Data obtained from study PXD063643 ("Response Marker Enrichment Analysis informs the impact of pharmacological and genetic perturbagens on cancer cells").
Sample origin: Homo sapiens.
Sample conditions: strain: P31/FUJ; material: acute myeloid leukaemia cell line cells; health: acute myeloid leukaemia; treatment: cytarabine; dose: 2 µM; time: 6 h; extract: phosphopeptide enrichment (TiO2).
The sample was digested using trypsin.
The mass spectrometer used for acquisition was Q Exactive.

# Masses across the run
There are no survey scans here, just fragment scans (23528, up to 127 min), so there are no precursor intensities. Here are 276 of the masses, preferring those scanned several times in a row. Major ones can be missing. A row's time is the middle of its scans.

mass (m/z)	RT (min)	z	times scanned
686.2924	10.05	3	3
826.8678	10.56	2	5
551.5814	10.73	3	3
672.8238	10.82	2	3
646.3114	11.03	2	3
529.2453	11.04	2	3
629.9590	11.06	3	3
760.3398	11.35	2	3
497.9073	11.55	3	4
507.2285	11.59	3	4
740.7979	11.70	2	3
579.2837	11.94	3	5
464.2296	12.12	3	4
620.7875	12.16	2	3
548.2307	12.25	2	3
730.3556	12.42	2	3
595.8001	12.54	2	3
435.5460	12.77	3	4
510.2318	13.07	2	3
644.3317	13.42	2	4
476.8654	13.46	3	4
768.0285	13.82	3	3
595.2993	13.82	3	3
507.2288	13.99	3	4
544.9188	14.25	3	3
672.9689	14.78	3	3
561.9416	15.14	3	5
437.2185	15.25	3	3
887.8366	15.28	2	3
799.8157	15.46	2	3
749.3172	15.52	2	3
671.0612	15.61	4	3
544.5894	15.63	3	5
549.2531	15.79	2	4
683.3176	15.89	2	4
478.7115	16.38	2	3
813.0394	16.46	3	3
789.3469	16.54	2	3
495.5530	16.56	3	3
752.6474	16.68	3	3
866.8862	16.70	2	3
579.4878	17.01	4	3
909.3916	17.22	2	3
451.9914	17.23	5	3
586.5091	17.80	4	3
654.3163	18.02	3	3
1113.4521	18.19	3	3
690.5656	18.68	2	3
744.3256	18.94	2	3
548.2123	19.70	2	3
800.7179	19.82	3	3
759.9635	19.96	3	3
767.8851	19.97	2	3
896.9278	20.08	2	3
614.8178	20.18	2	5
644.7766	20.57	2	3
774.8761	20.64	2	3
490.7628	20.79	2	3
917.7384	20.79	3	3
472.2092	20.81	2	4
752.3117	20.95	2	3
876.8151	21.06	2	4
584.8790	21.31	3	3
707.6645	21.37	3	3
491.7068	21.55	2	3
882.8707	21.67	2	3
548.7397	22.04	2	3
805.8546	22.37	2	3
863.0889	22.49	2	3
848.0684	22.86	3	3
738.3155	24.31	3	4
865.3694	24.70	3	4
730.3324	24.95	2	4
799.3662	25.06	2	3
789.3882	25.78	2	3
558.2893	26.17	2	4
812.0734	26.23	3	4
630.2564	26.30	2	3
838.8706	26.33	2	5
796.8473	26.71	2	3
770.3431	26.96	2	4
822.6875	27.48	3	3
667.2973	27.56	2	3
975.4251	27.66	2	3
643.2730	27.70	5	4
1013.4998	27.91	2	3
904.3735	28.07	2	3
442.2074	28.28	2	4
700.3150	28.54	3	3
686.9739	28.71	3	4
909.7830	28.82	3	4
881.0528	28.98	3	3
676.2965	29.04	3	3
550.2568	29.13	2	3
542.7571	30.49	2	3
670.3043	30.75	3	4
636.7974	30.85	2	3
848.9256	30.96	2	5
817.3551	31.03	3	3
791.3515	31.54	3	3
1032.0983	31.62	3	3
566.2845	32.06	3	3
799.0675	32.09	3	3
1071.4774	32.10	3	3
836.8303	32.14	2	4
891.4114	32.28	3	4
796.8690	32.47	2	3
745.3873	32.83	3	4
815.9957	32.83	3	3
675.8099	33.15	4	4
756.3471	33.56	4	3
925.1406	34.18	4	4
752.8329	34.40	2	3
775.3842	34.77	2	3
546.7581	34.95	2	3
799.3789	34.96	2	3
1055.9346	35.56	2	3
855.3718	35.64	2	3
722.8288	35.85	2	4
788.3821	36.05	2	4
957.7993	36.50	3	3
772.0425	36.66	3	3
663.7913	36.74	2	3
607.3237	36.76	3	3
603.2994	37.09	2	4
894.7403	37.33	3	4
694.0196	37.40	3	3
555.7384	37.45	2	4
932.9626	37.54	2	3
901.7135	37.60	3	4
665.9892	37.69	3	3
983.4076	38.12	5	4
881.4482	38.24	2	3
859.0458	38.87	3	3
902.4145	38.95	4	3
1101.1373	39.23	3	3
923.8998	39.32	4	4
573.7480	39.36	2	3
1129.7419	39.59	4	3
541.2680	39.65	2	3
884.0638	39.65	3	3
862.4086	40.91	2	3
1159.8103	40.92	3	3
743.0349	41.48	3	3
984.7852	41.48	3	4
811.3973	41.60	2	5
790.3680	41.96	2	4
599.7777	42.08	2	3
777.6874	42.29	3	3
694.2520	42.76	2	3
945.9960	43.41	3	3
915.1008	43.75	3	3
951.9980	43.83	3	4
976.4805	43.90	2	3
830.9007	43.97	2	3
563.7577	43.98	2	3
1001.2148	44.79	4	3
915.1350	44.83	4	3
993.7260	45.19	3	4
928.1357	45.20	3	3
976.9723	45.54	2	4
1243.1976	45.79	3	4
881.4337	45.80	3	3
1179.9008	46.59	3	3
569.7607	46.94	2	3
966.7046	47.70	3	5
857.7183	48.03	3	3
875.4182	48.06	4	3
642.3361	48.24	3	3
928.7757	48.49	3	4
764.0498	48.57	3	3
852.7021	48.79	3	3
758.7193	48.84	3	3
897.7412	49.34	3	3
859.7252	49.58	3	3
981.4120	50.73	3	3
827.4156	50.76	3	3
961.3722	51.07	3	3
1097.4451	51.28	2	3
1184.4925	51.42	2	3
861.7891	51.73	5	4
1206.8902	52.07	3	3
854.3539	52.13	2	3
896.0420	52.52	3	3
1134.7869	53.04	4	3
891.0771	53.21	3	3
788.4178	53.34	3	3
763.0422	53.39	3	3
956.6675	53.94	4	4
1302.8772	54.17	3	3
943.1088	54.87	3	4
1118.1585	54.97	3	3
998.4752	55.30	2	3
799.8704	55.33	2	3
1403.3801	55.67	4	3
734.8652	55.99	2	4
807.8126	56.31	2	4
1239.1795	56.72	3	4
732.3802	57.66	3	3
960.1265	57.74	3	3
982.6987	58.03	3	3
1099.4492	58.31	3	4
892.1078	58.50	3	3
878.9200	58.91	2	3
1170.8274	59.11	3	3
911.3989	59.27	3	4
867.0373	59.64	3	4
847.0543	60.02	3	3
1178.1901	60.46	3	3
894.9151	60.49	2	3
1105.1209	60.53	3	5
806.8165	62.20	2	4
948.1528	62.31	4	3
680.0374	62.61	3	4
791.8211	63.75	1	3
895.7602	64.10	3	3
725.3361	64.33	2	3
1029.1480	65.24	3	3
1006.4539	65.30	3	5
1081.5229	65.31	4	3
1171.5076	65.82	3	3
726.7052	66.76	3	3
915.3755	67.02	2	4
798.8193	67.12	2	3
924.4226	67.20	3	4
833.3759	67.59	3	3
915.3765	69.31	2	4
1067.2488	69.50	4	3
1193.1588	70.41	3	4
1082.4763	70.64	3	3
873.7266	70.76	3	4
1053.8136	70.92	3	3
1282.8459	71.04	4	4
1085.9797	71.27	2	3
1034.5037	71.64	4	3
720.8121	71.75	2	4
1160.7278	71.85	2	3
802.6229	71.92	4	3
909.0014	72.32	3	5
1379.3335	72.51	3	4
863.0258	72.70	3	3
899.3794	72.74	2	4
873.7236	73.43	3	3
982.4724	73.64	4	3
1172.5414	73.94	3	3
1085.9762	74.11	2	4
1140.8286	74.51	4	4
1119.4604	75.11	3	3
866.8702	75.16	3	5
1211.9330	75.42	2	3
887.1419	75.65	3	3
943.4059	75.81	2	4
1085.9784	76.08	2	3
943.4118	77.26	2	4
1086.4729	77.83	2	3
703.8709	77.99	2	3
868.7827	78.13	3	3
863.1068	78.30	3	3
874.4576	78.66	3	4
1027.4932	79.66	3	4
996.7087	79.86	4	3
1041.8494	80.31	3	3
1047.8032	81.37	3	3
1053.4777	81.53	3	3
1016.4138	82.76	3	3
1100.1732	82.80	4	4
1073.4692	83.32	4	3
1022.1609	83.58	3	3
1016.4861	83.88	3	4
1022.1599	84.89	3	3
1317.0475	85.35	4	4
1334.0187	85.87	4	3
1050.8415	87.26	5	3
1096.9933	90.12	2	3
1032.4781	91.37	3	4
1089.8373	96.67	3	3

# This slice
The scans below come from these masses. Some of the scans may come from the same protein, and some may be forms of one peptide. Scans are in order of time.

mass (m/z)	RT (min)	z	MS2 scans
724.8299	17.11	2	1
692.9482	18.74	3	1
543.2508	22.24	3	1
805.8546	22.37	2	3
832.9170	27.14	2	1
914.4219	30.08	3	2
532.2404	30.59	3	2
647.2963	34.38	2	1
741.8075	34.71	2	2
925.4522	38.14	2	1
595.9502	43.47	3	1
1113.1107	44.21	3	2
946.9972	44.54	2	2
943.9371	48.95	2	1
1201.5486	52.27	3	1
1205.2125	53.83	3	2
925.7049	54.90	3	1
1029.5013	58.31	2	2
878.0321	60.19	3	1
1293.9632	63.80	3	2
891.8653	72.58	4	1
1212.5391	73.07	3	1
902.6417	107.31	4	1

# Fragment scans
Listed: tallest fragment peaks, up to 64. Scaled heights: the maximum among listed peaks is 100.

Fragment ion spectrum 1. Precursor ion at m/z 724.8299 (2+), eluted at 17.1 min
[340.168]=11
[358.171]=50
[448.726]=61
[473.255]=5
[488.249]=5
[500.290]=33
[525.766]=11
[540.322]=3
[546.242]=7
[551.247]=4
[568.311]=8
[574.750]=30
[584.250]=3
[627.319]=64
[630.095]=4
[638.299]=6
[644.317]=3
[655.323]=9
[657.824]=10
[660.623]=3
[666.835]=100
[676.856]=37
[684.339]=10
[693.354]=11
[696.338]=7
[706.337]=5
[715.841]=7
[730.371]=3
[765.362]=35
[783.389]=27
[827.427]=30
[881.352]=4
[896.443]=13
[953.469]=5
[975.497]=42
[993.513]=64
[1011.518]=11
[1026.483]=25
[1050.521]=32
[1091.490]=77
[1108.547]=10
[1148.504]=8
What it could be:
#1 GGKDPLSS(ph)PGGPGSR	80%
#2 GGKDPLS(ph)SPGGPGSR	20%
The site of the modification is ambiguous.
Protein: Echinoderm microtubule-associated protein-like 3 (EML3, Q32P44)
Peak annotations (best match): 340.168 [b4-H2O] | 358.171 [b4] | 448.726 [y10-H3PO4++] | 473.255 [y5] | 546.242 [y11++] | 568.311 [b6] | 627.319 [y7] | 696.338 [y8-H3PO4] | 783.389 [y9-H3PO4] | 881.352 [y9] | 896.443 [y10-H3PO4] | 993.513 [y11-H3PO4] | 1091.490 [y11] | 1108.547 [y12-H3PO4]

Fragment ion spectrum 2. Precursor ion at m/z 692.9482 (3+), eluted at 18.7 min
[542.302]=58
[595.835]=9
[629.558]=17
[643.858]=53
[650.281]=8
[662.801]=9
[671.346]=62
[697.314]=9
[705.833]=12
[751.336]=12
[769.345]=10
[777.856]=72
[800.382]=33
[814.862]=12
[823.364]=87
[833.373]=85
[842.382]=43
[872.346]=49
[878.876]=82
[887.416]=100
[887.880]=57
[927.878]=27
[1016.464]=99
What it could be:
#1 GFEGSC(cam)S(ph)QKESEEGNPVR	85%
Protein: 17S U2 SnRNP complex component HTATSF1 (HTATSF1, O43719)
Peak annotations: 542.302 [y5] | 671.346 [y6] | 751.336 [y13-H3PO4++] | 800.382 [y7] | 823.364 [y15-H3PO4++] | 872.346 [y15++] | 887.416 [y8] | 887.880 [y16-H3PO4++] | 927.878 [y16-H2O++] | 1016.464 [y9]

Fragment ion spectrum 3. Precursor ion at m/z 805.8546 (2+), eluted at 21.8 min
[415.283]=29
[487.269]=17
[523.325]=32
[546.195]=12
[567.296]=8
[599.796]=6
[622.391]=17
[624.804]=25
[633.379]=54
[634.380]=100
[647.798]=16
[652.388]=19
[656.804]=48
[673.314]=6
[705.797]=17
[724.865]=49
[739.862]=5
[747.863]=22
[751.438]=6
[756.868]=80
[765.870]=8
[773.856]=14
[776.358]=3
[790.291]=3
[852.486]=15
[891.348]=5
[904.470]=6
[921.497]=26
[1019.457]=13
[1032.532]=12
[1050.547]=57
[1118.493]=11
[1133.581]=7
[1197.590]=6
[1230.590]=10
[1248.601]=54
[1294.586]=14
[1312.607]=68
What it could be:
#1 TVDM(ox)ES(ph)TEVFTKK	95%
Protein: Alpha-S2-casein (CSN1S2, P02663, Bos taurus), a common contaminant
Peak annotations: 523.325 [y4] | 622.391 [y5] | 656.804 [y11-H3PO4++] | 705.797 [y11++] | 751.438 [y6] | 756.868 [prec-H3PO4++] | 773.856 [prec-CH4SO++] | 852.486 [y7] | 891.348 [b8-H3PO4] | 921.497 [y8-H3PO4] | 1050.547 [y9-H3PO4] | 1197.590 [y10-H3PO4] | 1312.607 [y11-H3PO4]

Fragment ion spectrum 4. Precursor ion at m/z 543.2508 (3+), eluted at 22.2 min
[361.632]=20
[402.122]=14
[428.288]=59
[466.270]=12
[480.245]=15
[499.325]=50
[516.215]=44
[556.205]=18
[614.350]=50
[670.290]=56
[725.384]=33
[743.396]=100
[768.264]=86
What it could be:
#1 ETPHS(ph)PGVEDAPIAK	60%
#2 ET(ph)PHSPGVEDAPIAK	30%
The site of the modification is ambiguous.
Protein: LIM domain and actin-binding protein 1 (LIMA1, Q9UHB6)
Peak annotations (best match): 428.288 [y4] | 499.325 [y5] | 556.205 [b10-H2O++] | 614.350 [y6] | 725.384 [y7-H2O] | 743.396 [y7] | 768.264 [b7-H2O]

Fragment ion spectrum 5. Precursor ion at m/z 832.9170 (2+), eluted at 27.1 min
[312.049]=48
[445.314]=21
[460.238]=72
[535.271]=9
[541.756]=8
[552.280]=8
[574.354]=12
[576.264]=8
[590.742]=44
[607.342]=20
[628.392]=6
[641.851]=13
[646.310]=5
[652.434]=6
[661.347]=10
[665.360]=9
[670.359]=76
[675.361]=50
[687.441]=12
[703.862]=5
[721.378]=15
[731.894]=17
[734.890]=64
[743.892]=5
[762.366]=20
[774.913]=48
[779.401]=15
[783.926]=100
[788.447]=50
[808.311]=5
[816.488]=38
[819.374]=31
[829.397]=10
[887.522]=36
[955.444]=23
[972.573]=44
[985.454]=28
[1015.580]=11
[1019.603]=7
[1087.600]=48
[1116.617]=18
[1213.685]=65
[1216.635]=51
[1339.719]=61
What it could be:
#1 NLGS(ph)PTQVISKPESK	99%
Protein: TERF1-interacting nuclear factor 2 (TINF2, Q9BSI4)
Peak annotations: 460.238 [y4] | 552.280 [b6-H3PO4] | 607.342 [y11++] | 641.851 [y12-H3PO4++] | 670.359 [y13-H3PO4++] | 675.361 [y6] | 779.401 [b8-H3PO4] | 783.926 [prec-H3PO4++] | 788.447 [y7] | 887.522 [y8] | 1015.580 [y9] | 1116.617 [y10] | 1213.685 [y11] | 1339.719 [y13-H3PO4]

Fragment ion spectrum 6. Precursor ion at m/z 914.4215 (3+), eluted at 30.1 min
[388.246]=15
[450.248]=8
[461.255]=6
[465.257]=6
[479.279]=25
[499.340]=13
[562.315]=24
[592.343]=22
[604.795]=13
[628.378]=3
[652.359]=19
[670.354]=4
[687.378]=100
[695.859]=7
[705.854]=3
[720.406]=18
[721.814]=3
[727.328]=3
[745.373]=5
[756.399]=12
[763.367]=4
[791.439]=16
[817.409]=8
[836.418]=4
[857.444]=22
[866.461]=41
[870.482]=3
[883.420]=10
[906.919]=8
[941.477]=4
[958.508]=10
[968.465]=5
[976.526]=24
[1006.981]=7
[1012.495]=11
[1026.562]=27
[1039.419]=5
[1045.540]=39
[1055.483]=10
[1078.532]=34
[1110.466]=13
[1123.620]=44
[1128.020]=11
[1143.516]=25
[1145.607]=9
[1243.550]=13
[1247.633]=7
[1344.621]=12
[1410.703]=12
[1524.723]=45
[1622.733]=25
What it could be:
#1 VTGTEGSSSTLVDYTSTSSTGGS(ph)PVRK	60%
#2 VTGTEGSSSTLVDYTSTSS(ph)TGGSPVRK	10%
#3 VTGTEGSSSTLVDYTSTSST(ph)GGSPVRK	10%
The site of the modification is ambiguous.
Protein: E3 ubiquitin-protein ligase RBBP6 (RBBP6, Q7Z6E9), if the peptide is right
Peak annotations (best match): 499.340 [y4] | 763.367 [y7-NH3] | 870.482 [y9-H3PO4] | 968.465 [y9] | 1055.483 [y10] | 1078.532 [y22-H3PO4++] | 1145.607 [y12-H3PO4] | 1243.550 [y12] | 1344.621 [y13] | 1524.723 [y15-H3PO4] | 1622.733 [y15]

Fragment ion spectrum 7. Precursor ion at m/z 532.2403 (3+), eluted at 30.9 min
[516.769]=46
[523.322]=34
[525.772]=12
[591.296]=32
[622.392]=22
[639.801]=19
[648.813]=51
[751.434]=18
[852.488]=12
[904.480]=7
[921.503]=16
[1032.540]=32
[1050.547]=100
Against scan 3, the neutral mass is about 16.00 Da lighter. The peaks in common include that scan's y4, y5, y6 and y7.
What it could be:
#1 TVDMES(ph)TEVFTKK	95%
Protein: Alpha-S2-casein (CSN1S2, P02663, Bos taurus), a common contaminant
Peak annotations: 523.322 [y4] | 525.772 [y9-H3PO4++] | 591.296 [y10-H3PO4++] | 622.392 [y5] | 648.813 [y11-H3PO4++] | 751.434 [y6] | 852.488 [y7] | 921.503 [y8-H3PO4] | 1050.547 [y9-H3PO4]

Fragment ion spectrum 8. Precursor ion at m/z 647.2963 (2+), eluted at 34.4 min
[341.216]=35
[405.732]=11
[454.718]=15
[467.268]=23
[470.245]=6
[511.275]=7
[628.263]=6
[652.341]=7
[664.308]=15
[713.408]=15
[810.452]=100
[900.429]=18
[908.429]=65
What it could be:
#1 SSPNPFVGS(ph)PPK	99%
Protein: Disabled homolog 2 (DAB2, P98082)
Peak annotations: 341.216 [y3] | 405.732 [y8-H3PO4++] | 454.718 [y8++] | 467.268 [y5-H3PO4] | 511.275 [y10-H3PO4++] | 664.308 [y6] | 713.408 [y7-H3PO4] | 810.452 [y8-H3PO4] | 908.429 [y8]

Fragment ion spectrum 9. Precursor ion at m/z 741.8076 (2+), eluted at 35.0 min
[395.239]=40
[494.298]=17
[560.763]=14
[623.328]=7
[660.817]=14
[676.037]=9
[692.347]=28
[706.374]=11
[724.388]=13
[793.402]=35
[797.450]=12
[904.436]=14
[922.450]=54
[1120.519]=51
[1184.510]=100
What it could be:
#1 TVDM(ox)ES(ph)TEVFTK	85%
#2 TVDM(ox)EST(ph)EVFTK	10%
The site of the modification is ambiguous.
Protein: Alpha-S2-casein (CSN1S2, P02663, Bos taurus), a common contaminant
Peak annotations (best match): 494.298 [y4] | 623.328 [y5] | 706.374 [y6-H2O] | 724.388 [y6] | 793.402 [y7-H3PO4] | 922.450 [y8-H3PO4] | 1184.510 [y10-H3PO4]

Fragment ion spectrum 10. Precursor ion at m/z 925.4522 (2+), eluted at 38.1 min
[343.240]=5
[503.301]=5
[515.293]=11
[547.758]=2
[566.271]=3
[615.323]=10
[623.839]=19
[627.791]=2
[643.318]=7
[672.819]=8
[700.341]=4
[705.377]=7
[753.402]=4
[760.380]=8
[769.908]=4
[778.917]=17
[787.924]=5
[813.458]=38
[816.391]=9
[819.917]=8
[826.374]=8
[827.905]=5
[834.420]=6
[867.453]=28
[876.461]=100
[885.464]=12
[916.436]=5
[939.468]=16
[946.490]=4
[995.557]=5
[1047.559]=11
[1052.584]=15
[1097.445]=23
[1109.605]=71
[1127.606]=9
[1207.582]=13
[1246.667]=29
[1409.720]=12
What it could be:
#1 LTQYHGGS(ph)LPNVSQLR	99%
Protein: CREB-regulated transcription coactivator 3 (CRTC3, Q6UUV7)
Peak annotations: 615.323 [a5] | 623.839 [y12-H3PO4++] | 643.318 [b5] | 672.819 [y12++] | 700.341 [b6] | 813.458 [y7] | 819.917 [y15-H3PO4++] | 876.461 [prec-H3PO4++] | 939.468 [b9-H3PO4] | 995.557 [y9-H3PO4] | 1052.584 [y10-H3PO4] | 1109.605 [y11-H3PO4] | 1207.582 [y11] | 1246.667 [y12-H3PO4] | 1409.720 [y13-H3PO4]

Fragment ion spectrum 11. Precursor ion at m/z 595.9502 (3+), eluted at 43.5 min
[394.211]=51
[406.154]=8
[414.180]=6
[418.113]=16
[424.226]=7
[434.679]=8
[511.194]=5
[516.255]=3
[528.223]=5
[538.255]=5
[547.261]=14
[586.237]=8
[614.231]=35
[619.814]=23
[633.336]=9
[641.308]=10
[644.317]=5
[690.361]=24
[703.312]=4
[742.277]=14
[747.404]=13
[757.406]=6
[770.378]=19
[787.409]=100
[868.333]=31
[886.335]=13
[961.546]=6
What it could be:
#1 (ac)-AHS(ph)PVQSGLPGMQNLK	90%
Protein: Isoform A of Serine/threonine-protein kinase 24 (STK24, Q9Y6E0-2)
Peak annotations: 394.211 [y7++] | 406.154 [b7-H2O++] | 414.180 [int PGMQ] | 418.113 [b3] | 434.679 [b8-H2O++] | 516.255 [b5-H3PO4] | 528.223 [int PGMQN] | 586.237 [a5] | 614.231 [b5] | 633.336 [y5] | 641.308 [int PGMQNL] | 644.317 [b6-H3PO4] | 690.361 [y6] | 742.277 [b6] | 770.378 [y7-NH3] | 787.409 [y7] | 868.333 [b8-H2O] | 886.335 [b8]

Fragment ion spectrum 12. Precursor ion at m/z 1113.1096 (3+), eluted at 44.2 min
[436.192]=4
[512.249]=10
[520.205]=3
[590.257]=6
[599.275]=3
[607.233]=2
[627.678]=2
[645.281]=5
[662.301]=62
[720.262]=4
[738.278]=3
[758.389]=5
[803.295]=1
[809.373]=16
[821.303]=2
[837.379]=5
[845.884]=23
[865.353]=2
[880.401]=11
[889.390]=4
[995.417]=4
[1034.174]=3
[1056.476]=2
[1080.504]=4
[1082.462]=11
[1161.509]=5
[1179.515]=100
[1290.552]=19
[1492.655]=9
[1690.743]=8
What it could be:
#1 TDSFSSM(ox)TS(ph)DSDTTSPTGQQPSDAFPEDSSK picked at isotope +1	15%
#2 TDS(ph)FSSM(ox)TSDSDTTSPTGQQPSDAFPEDSSK picked at isotope +1	10%
#3 TDSFSSM(ox)TSDS(ph)DTTSPTGQQPSDAFPEDSSK picked at isotope +1	10%
#4 TDSFS(ph)SM(ox)TSDSDTTSPTGQQPSDAFPEDSSK picked at isotope +1	10%
The site of the modification is ambiguous.
Protein: Rho GTPase-activating protein 25 (ARHGAP25, P42331), if the peptide is right
Peak annotations (best match): 512.249 [int PTGQQ] | 520.205 [b5-H2O] | 590.257 [y11++] | 607.233 [b6-H2O] | 645.281 [y6-NH3] | 662.301 [y6] | 809.373 [y7] | 837.379 [y16-NH3++] | 845.884 [y16++] | 880.401 [y8] | 889.390 [y17++] | 995.417 [y9] | 1082.462 [y10] | 1161.509 [y11-H2O] | 1179.515 [y11] | 1290.552 [y12-NH3] | 1492.655 [y14] | 1690.743 [y16]

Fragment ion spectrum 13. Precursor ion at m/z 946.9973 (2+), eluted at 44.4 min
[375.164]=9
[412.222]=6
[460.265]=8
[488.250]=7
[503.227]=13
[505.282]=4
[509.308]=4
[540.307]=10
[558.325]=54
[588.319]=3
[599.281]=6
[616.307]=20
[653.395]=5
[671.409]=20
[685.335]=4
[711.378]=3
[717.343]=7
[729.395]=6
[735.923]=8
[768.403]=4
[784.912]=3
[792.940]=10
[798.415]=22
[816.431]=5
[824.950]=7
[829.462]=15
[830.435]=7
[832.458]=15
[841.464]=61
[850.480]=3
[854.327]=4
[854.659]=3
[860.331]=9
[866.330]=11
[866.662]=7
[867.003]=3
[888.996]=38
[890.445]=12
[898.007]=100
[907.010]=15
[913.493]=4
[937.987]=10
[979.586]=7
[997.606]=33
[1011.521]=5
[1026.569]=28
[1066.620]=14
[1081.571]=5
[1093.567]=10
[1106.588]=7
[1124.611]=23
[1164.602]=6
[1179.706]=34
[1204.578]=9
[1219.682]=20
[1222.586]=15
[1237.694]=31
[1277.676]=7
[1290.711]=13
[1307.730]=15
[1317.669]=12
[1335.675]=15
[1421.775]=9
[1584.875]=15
What it could be:
#1 IPNYQLS(ph)PTKLPSINK	98%
Protein: Nibrin (NBN, O60934)
Peak annotations: 375.164 [int PNY] | 412.222 [int PSIN] | 488.250 [b4] | 503.227 [int PNYQ] | 540.307 [y5-H2O] | 558.325 [y5] | 599.281 [b5-NH3] | 616.307 [b5] | 653.395 [y6-H2O] | 671.409 [y6] | 711.378 [b6-H2O] | 729.395 [b6] | 735.923 [y13-H3PO4++] | 784.912 [y13++] | 792.940 [y14-H3PO4++] | 798.415 [b7-H3PO4] | 824.950 [b15-H3PO4++] | 841.464 [y15-H3PO4++] | 890.445 [y15++] | 898.007 [prec-H3PO4++] | 937.987 [prec-H2O++] | 979.586 [y9-H2O] | 997.606 [y9] | 1066.620 [y10-H3PO4] | 1124.611 [b10-H3PO4] | 1164.602 [y10] | 1179.706 [y11-H3PO4] | 1204.578 [b10-H2O] | 1222.586 [b10] | 1237.694 [b11-H3PO4] | 1277.676 [y11] | 1317.669 [b11-H2O] | 1335.675 [b11] | 1421.775 [b13-H3PO4] | 1584.875 [y14-H3PO4]

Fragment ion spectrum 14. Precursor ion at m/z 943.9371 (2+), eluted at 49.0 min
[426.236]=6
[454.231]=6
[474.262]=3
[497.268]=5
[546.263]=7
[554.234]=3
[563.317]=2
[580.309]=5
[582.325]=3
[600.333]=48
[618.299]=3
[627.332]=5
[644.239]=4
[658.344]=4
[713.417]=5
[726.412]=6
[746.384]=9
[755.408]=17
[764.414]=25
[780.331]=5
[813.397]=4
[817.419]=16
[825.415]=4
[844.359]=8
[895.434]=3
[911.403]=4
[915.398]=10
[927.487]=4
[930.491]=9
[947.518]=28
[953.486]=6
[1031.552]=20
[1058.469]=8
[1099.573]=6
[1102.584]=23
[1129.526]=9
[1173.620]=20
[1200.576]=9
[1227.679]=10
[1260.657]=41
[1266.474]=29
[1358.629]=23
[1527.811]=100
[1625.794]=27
What it could be:
#1 NM(ox)PGLSAATLASLGGTS(ph)SR	40%
#2 NM(ox)PGLSAATLASLGGTSS(ph)R	40%
#3 NM(ox)PGLSAATLASLGGT(ph)SSR	20%
The site of the modification is ambiguous.
Protein: Leucine-rich repeat flightless-interacting protein 1 (LRRFIP1, Q32MZ4)
Peak annotations (best match): 426.236 [int PGLSA] | 546.263 [y6-H3PO4] | 644.239 [y6] | 746.384 [y8-H3PO4] | 764.414 [y17-H3PO4++] | 813.397 [y17++] | 817.419 [y9-H3PO4] | 844.359 [y8] | 915.398 [y9] | 930.491 [y10-H3PO4] | 1031.552 [y11-H3PO4] | 1102.584 [y12-H3PO4] | 1129.526 [y11] | 1173.620 [y13-H3PO4] | 1200.576 [y12] | 1260.657 [y14-H3PO4] | 1358.629 [y14] | 1527.811 [y17-H3PO4] | 1625.794 [y17]

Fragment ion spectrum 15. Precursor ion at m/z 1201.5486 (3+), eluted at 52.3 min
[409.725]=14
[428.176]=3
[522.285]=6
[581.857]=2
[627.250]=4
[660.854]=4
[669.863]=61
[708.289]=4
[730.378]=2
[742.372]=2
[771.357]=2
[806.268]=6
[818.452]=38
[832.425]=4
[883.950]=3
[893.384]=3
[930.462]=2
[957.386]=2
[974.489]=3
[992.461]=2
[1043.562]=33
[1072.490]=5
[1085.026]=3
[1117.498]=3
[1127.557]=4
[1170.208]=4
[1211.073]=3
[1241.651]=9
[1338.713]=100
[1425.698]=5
What it could be:
#1 SSFQITSVTTDYEGPGS(ph)PGASDPPTPQPPTGPPPR	45%
#2 SSFQITSVTTDYEGPGSPGAS(ph)DPPTPQPPTGPPPR	10%
The site of the modification is ambiguous.
Protein: TSC22 domain family protein 4 (TSC22D4, Q9Y3Q8), if the peptide is right
Peak annotations (best match): 409.725 [y8++] | 428.176 [int PGASD] | 522.285 [y10++] | 660.854 [y13-H2O++] | 669.863 [y13++] | 818.452 [y8] | 832.425 [b8-H2O] | 1043.562 [y10] | 1072.490 [y22++] | 1241.651 [y12] | 1338.713 [y13]

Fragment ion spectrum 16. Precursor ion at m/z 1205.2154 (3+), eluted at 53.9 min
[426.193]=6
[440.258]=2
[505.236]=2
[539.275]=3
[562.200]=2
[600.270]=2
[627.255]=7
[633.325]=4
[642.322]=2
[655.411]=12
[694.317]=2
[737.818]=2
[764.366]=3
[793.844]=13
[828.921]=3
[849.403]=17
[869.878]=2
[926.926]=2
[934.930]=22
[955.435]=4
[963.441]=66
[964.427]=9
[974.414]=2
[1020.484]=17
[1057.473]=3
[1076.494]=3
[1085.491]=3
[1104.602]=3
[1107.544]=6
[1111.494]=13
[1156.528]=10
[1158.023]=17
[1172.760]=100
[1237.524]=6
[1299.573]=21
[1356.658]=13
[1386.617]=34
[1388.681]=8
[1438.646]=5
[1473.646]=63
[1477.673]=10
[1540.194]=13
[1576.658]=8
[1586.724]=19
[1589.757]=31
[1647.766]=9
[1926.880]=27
What it could be:
#1 KISENS(ph)YSLDDLEIGPGQLSSSTFDSEKNESR picked at isotope +1	30%
#2 KIS(ph)ENSYSLDDLEIGPGQLSSSTFDSEKNESR picked at isotope +1	30%
#3 KISENSYS(ph)LDDLEIGPGQLSSSTFDSEKNESR picked at isotope +1	25%
The site of the modification is ambiguous.
Protein: LIM domain and actin-binding protein 1 (LIMA1, Q9UHB6)
Peak annotations (best match): 505.236 [y4] | 633.325 [y5] | 849.403 [y7] | 934.930 [y17++] | 963.441 [y18++] | 964.427 [y8] | 1111.494 [y9] | 1299.573 [y11] | 1386.617 [y12] | 1473.646 [y13] | 1586.724 [y14] | 1589.757 [b14-H3PO4]

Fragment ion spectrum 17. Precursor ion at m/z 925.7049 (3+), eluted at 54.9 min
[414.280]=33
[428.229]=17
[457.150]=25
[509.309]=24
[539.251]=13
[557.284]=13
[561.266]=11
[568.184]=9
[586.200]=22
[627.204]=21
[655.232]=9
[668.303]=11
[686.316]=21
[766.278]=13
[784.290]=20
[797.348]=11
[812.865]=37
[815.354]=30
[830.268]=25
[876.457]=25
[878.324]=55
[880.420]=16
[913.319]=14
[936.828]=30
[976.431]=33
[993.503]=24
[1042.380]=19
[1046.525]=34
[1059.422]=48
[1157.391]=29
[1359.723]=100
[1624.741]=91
What it could be:
#1 GSLVGLVDYPDDEEEDEEEESS(ph)PR	65%
#2 GSLVGLVDYPDDEEEDEEEES(ph)SPR	25%
The site of the modification is ambiguous.
Protein: Serine/threonine-protein phosphatase 4 regulatory subunit 3B (PPP4R3B, Q5MIZ7)
Peak annotations (best match): 428.229 [y4-H3PO4] | 457.150 [int PDDE] | 509.309 [b6-H2O] | 655.232 [y5] | 686.316 [y6-H3PO4] | 766.278 [y6-H2O] | 784.290 [y6] | 815.354 [y7-H3PO4] | 830.268 [y13++] | 913.319 [y7] | 1042.380 [y8] | 1059.422 [y9-H3PO4] | 1157.391 [y9]

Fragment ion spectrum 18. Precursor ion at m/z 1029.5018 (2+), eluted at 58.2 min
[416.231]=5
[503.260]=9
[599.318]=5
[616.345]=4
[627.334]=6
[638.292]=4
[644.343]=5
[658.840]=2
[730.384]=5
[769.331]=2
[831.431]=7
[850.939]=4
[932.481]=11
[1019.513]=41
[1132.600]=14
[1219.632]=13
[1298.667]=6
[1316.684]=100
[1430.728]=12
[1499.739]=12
What it could be:
#1 LFSLS(ph)NPSLSTTNLSGPSR	65%
#2 LFS(ph)LSNPSLSTTNLSGPSR	30%
The site of the modification is ambiguous.
Protein: CREB-regulated transcription coactivator 3 (CRTC3, Q6UUV7)
Peak annotations (best match): 416.231 [y4] | 503.260 [y5] | 599.318 [y6-NH3] | 616.345 [y6] | 644.343 [b6-H3PO4] | 658.840 [y13++] | 730.384 [y7] | 831.431 [y8] | 932.481 [y9] | 1019.513 [y10] | 1132.600 [y11] | 1219.632 [y12] | 1298.667 [y13-H2O] | 1316.684 [y13] | 1430.728 [y14] | 1499.739 [y15-H3PO4]

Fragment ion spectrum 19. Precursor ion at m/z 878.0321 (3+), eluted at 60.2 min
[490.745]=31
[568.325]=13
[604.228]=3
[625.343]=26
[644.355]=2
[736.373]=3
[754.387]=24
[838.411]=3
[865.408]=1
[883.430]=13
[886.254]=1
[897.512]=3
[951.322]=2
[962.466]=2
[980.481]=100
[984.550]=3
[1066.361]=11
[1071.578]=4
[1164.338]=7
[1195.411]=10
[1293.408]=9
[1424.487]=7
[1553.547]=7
What it could be:
#1 LFPEFDDS(ph)DYDEVPEEGPGAPAR	45%
#2 LFPEFDDSDY(ph)DEVPEEGPGAPAR	40%
The site of the modification is ambiguous.
Protein: Arf-GAP with Rho-GAP domain, ANK repeat and PH domain-containing protein 1 (ARAP1, Q96P48)
Peak annotations (best match): 490.745 [y10++] | 568.325 [y6] | 604.228 [int PEFDD] | 625.343 [y7] | 736.373 [y8-H2O] | 754.387 [y8] | 883.430 [y9] | 962.466 [y10-H2O] | 980.481 [y10] | 1424.487 [b11] | 1553.547 [b12]

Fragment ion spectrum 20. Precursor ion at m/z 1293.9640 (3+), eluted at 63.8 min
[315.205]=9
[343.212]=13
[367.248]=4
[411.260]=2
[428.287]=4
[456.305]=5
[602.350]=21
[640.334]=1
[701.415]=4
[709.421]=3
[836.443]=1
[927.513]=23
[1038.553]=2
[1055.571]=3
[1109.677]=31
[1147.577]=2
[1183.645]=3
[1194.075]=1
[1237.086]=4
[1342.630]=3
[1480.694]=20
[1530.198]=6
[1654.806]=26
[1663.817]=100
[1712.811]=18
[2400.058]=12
What it could be:
#1 ASAILPGVLGSETLS(ph)NEVFQESEEEKQPEVPSSLAK	45%
#2 ASAILPGVLGSETLSNEVFQES(ph)EEEKQPEVPSSLAK	40%
The site of the modification is ambiguous.
Protein: Protein Niban 1 (NIBAN1, Q9BZQ8)
Peak annotations (best match): 602.350 [y6] | 701.415 [y7] | 709.421 [b8] | 927.513 [y9] | 1038.553 [y10-NH3] | 1055.571 [y10] | 1183.645 [y11] | 1194.075 [y21-NH3++] | 1237.086 [y22-H3PO4++] | 1342.630 [y23++] | 1480.694 [y27-H3PO4++] | 1663.817 [y31-H3PO4++] | 1712.811 [y31++]

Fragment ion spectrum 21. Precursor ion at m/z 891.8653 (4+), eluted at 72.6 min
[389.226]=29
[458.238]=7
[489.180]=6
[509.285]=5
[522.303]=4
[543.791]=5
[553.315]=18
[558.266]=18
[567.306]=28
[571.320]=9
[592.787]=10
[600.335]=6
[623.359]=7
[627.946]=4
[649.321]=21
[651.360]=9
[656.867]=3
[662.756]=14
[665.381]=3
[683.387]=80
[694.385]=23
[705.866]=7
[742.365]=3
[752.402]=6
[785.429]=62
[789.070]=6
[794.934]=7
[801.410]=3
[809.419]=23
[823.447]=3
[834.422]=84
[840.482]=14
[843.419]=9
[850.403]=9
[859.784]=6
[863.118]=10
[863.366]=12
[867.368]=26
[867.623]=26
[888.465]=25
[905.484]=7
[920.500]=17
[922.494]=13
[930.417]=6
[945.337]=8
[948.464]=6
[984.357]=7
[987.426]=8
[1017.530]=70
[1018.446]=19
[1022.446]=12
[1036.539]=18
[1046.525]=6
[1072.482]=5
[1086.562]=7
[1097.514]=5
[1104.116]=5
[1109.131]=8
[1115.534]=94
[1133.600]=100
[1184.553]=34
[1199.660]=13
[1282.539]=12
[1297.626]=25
What it could be:
#1 VDYS(ph)VWDHIEVS(ph)DDEDETHPNIDTASLFR	65%
#2 VDYS(ph)VWDHIEVSDDEDET(ph)HPNIDTASLFR	15%
#3 VDY(ph)SVWDHIEVS(ph)DDEDETHPNIDTASLFR	5%
The site of the modification is ambiguous.
Protein: Hsp90 co-chaperone Cdc37 (CDC37, Q16543)
Peak annotations (best match): 522.303 [y4] | 567.306 [y10++] | 662.756 [b10++] | 694.385 [y6] | 742.365 [y13-NH3++] | 809.419 [y7] | 867.368 [prec-H3PO4++++] | 867.623 [prec-H3PO4++++ isotope] | 905.484 [y8-NH3] | 922.494 [y8] | 930.417 [y16++] | 945.337 [b7] | 1022.446 [y18-H3PO4++] | 1036.539 [y9] | 1097.514 [b9-H3PO4] | 1133.600 [y10]

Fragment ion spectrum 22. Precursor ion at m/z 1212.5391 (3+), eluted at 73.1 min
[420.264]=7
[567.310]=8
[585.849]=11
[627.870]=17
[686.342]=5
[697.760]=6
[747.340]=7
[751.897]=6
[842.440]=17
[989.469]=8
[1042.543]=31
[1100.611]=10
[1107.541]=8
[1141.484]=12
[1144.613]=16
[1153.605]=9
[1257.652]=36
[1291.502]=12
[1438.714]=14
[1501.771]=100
What it could be:
#1 IVS(ph)DGEDEDDSFKDTSSINPFNTSLFQFSSVK	15%
#2 IVSDGEDEDDS(ph)FKDTSSINPFNTSLFQFSSVK	15%
#3 IVSDGEDEDDSFKDTSS(ph)INPFNTSLFQFSSVK	10%
#4 IVSDGEDEDDSFKDTS(ph)SINPFNTSLFQFSSVK	10%
The site of the modification is ambiguous.
Protein: DNA excision repair protein ERCC-6-like (ERCC6L, Q2NKX8), if the peptide is right
Peak annotations (best match): 567.310 [y5] | 842.440 [y7] | 1042.543 [y9] | 1257.652 [y11] | 1291.502 [b12-H3PO4] | 1501.771 [y13]

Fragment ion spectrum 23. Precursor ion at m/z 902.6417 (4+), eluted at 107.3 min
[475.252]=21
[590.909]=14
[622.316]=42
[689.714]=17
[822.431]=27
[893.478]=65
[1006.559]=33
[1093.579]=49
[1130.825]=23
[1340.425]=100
What it could be:
#1 ALGGEDS(ph)ENEEELGDEAMMALDQSLASLFAEQK	55%
Protein: Myb-binding protein 1A (MYBBP1A, Q9BQG0), if the peptide is right
Peak annotations: 475.252 [y4] | 622.316 [y5] | 822.431 [y7] | 893.478 [y8] | 1006.559 [y9] | 1093.579 [y10]

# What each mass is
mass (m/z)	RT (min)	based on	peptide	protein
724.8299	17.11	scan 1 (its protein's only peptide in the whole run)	GGKDPLSS(ph)PGGPGSR (site uncertain)	EML3 (rests on one peptide)
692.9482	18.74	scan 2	GFEGSC(cam)S(ph)QKESEEGNPVR	HTATSF1
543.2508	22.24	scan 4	ETPHS(ph)PGVEDAPIAK (site uncertain)	LIMA1
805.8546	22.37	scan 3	TVDM(ox)ES(ph)TEVFTKK	CSN1S2 of Bos taurus, a contaminant
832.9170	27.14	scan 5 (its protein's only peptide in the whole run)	NLGS(ph)PTQVISKPESK	TINF2 (rests on one peptide)
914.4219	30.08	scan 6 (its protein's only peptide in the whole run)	VTGTEGSSSTLVDYTSTSSTGGS(ph)PVRK (uncertain)	RBBP6, if the peptide is right (rests on one peptide)
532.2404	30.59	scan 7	TVDMES(ph)TEVFTKK	CSN1S2 of Bos taurus, a contaminant
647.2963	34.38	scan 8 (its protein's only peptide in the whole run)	SSPNPFVGS(ph)PPK	DAB2 (rests on one peptide)
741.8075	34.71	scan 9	TVDM(ox)ES(ph)TEVFTK (site uncertain)	CSN1S2 of Bos taurus, a contaminant
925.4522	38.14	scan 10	LTQYHGGS(ph)LPNVSQLR	CRTC3
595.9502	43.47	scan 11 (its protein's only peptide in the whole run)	(ac)-AHS(ph)PVQSGLPGMQNLK	STK24 (rests on one peptide)
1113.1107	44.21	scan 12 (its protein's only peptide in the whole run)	TDSFSSM(ox)TS(ph)DSDTTSPTGQQPSDAFPEDSSK picked at isotope +1 (only a guess)	ARHGAP25, if the peptide is right (rests on one peptide)
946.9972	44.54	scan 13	IPNYQLS(ph)PTKLPSINK	NBN
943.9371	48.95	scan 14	NM(ox)PGLSAATLASLGGTS(ph)SR (site uncertain)	LRRFIP1
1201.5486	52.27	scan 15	SSFQITSVTTDYEGPGS(ph)PGASDPPTPQPPTGPPPR (only a guess)	TSC22D4, if the peptide is right
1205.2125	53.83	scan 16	KISENS(ph)YSLDDLEIGPGQLSSSTFDSEKNESR picked at isotope +1 (site uncertain)	LIMA1
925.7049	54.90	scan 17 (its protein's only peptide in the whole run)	GSLVGLVDYPDDEEEDEEEESS(ph)PR (site uncertain)	PPP4R3B (rests on one peptide)
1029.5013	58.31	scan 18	LFSLS(ph)NPSLSTTNLSGPSR (site uncertain)	CRTC3
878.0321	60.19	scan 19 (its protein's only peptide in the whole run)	LFPEFDDS(ph)DYDEVPEEGPGAPAR (site uncertain)	ARAP1 (rests on one peptide)
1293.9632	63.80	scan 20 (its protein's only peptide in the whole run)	ASAILPGVLGSETLS(ph)NEVFQESEEEKQPEVPSSLAK (site uncertain)	NIBAN1 (rests on one peptide)
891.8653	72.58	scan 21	VDYS(ph)VWDHIEVS(ph)DDEDETHPNIDTASLFR (site uncertain)	CDC37
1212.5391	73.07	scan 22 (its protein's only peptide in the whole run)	IVS(ph)DGEDEDDSFKDTSSINPFNTSLFQFSSVK (only a guess)	ERCC6L, if the peptide is right (rests on one peptide)
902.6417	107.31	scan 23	ALGGEDS(ph)ENEEELGDEAMMALDQSLASLFAEQK (uncertain)	MYBBP1A, if the peptide is right

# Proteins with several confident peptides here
- Scans 3, 7 and 9: 2 peptides of Alpha-S2-casein (CSN1S2, P02663, Bos taurus), a common contaminant. These scans cover residues 153-165 of its 222 residues.
- Scans 4 and 16: 2 peptides of LIM domain and actin-binding protein 1 (LIMA1, Q9UHB6). These scans cover residues 223-254 and 486-500 of its 759 residues.
- Scans 10 and 18: 2 peptides of CREB-regulated transcription coactivator 3 (CRTC3, Q6UUV7). These scans cover residues 55-70 and 366-384 of its 619 residues.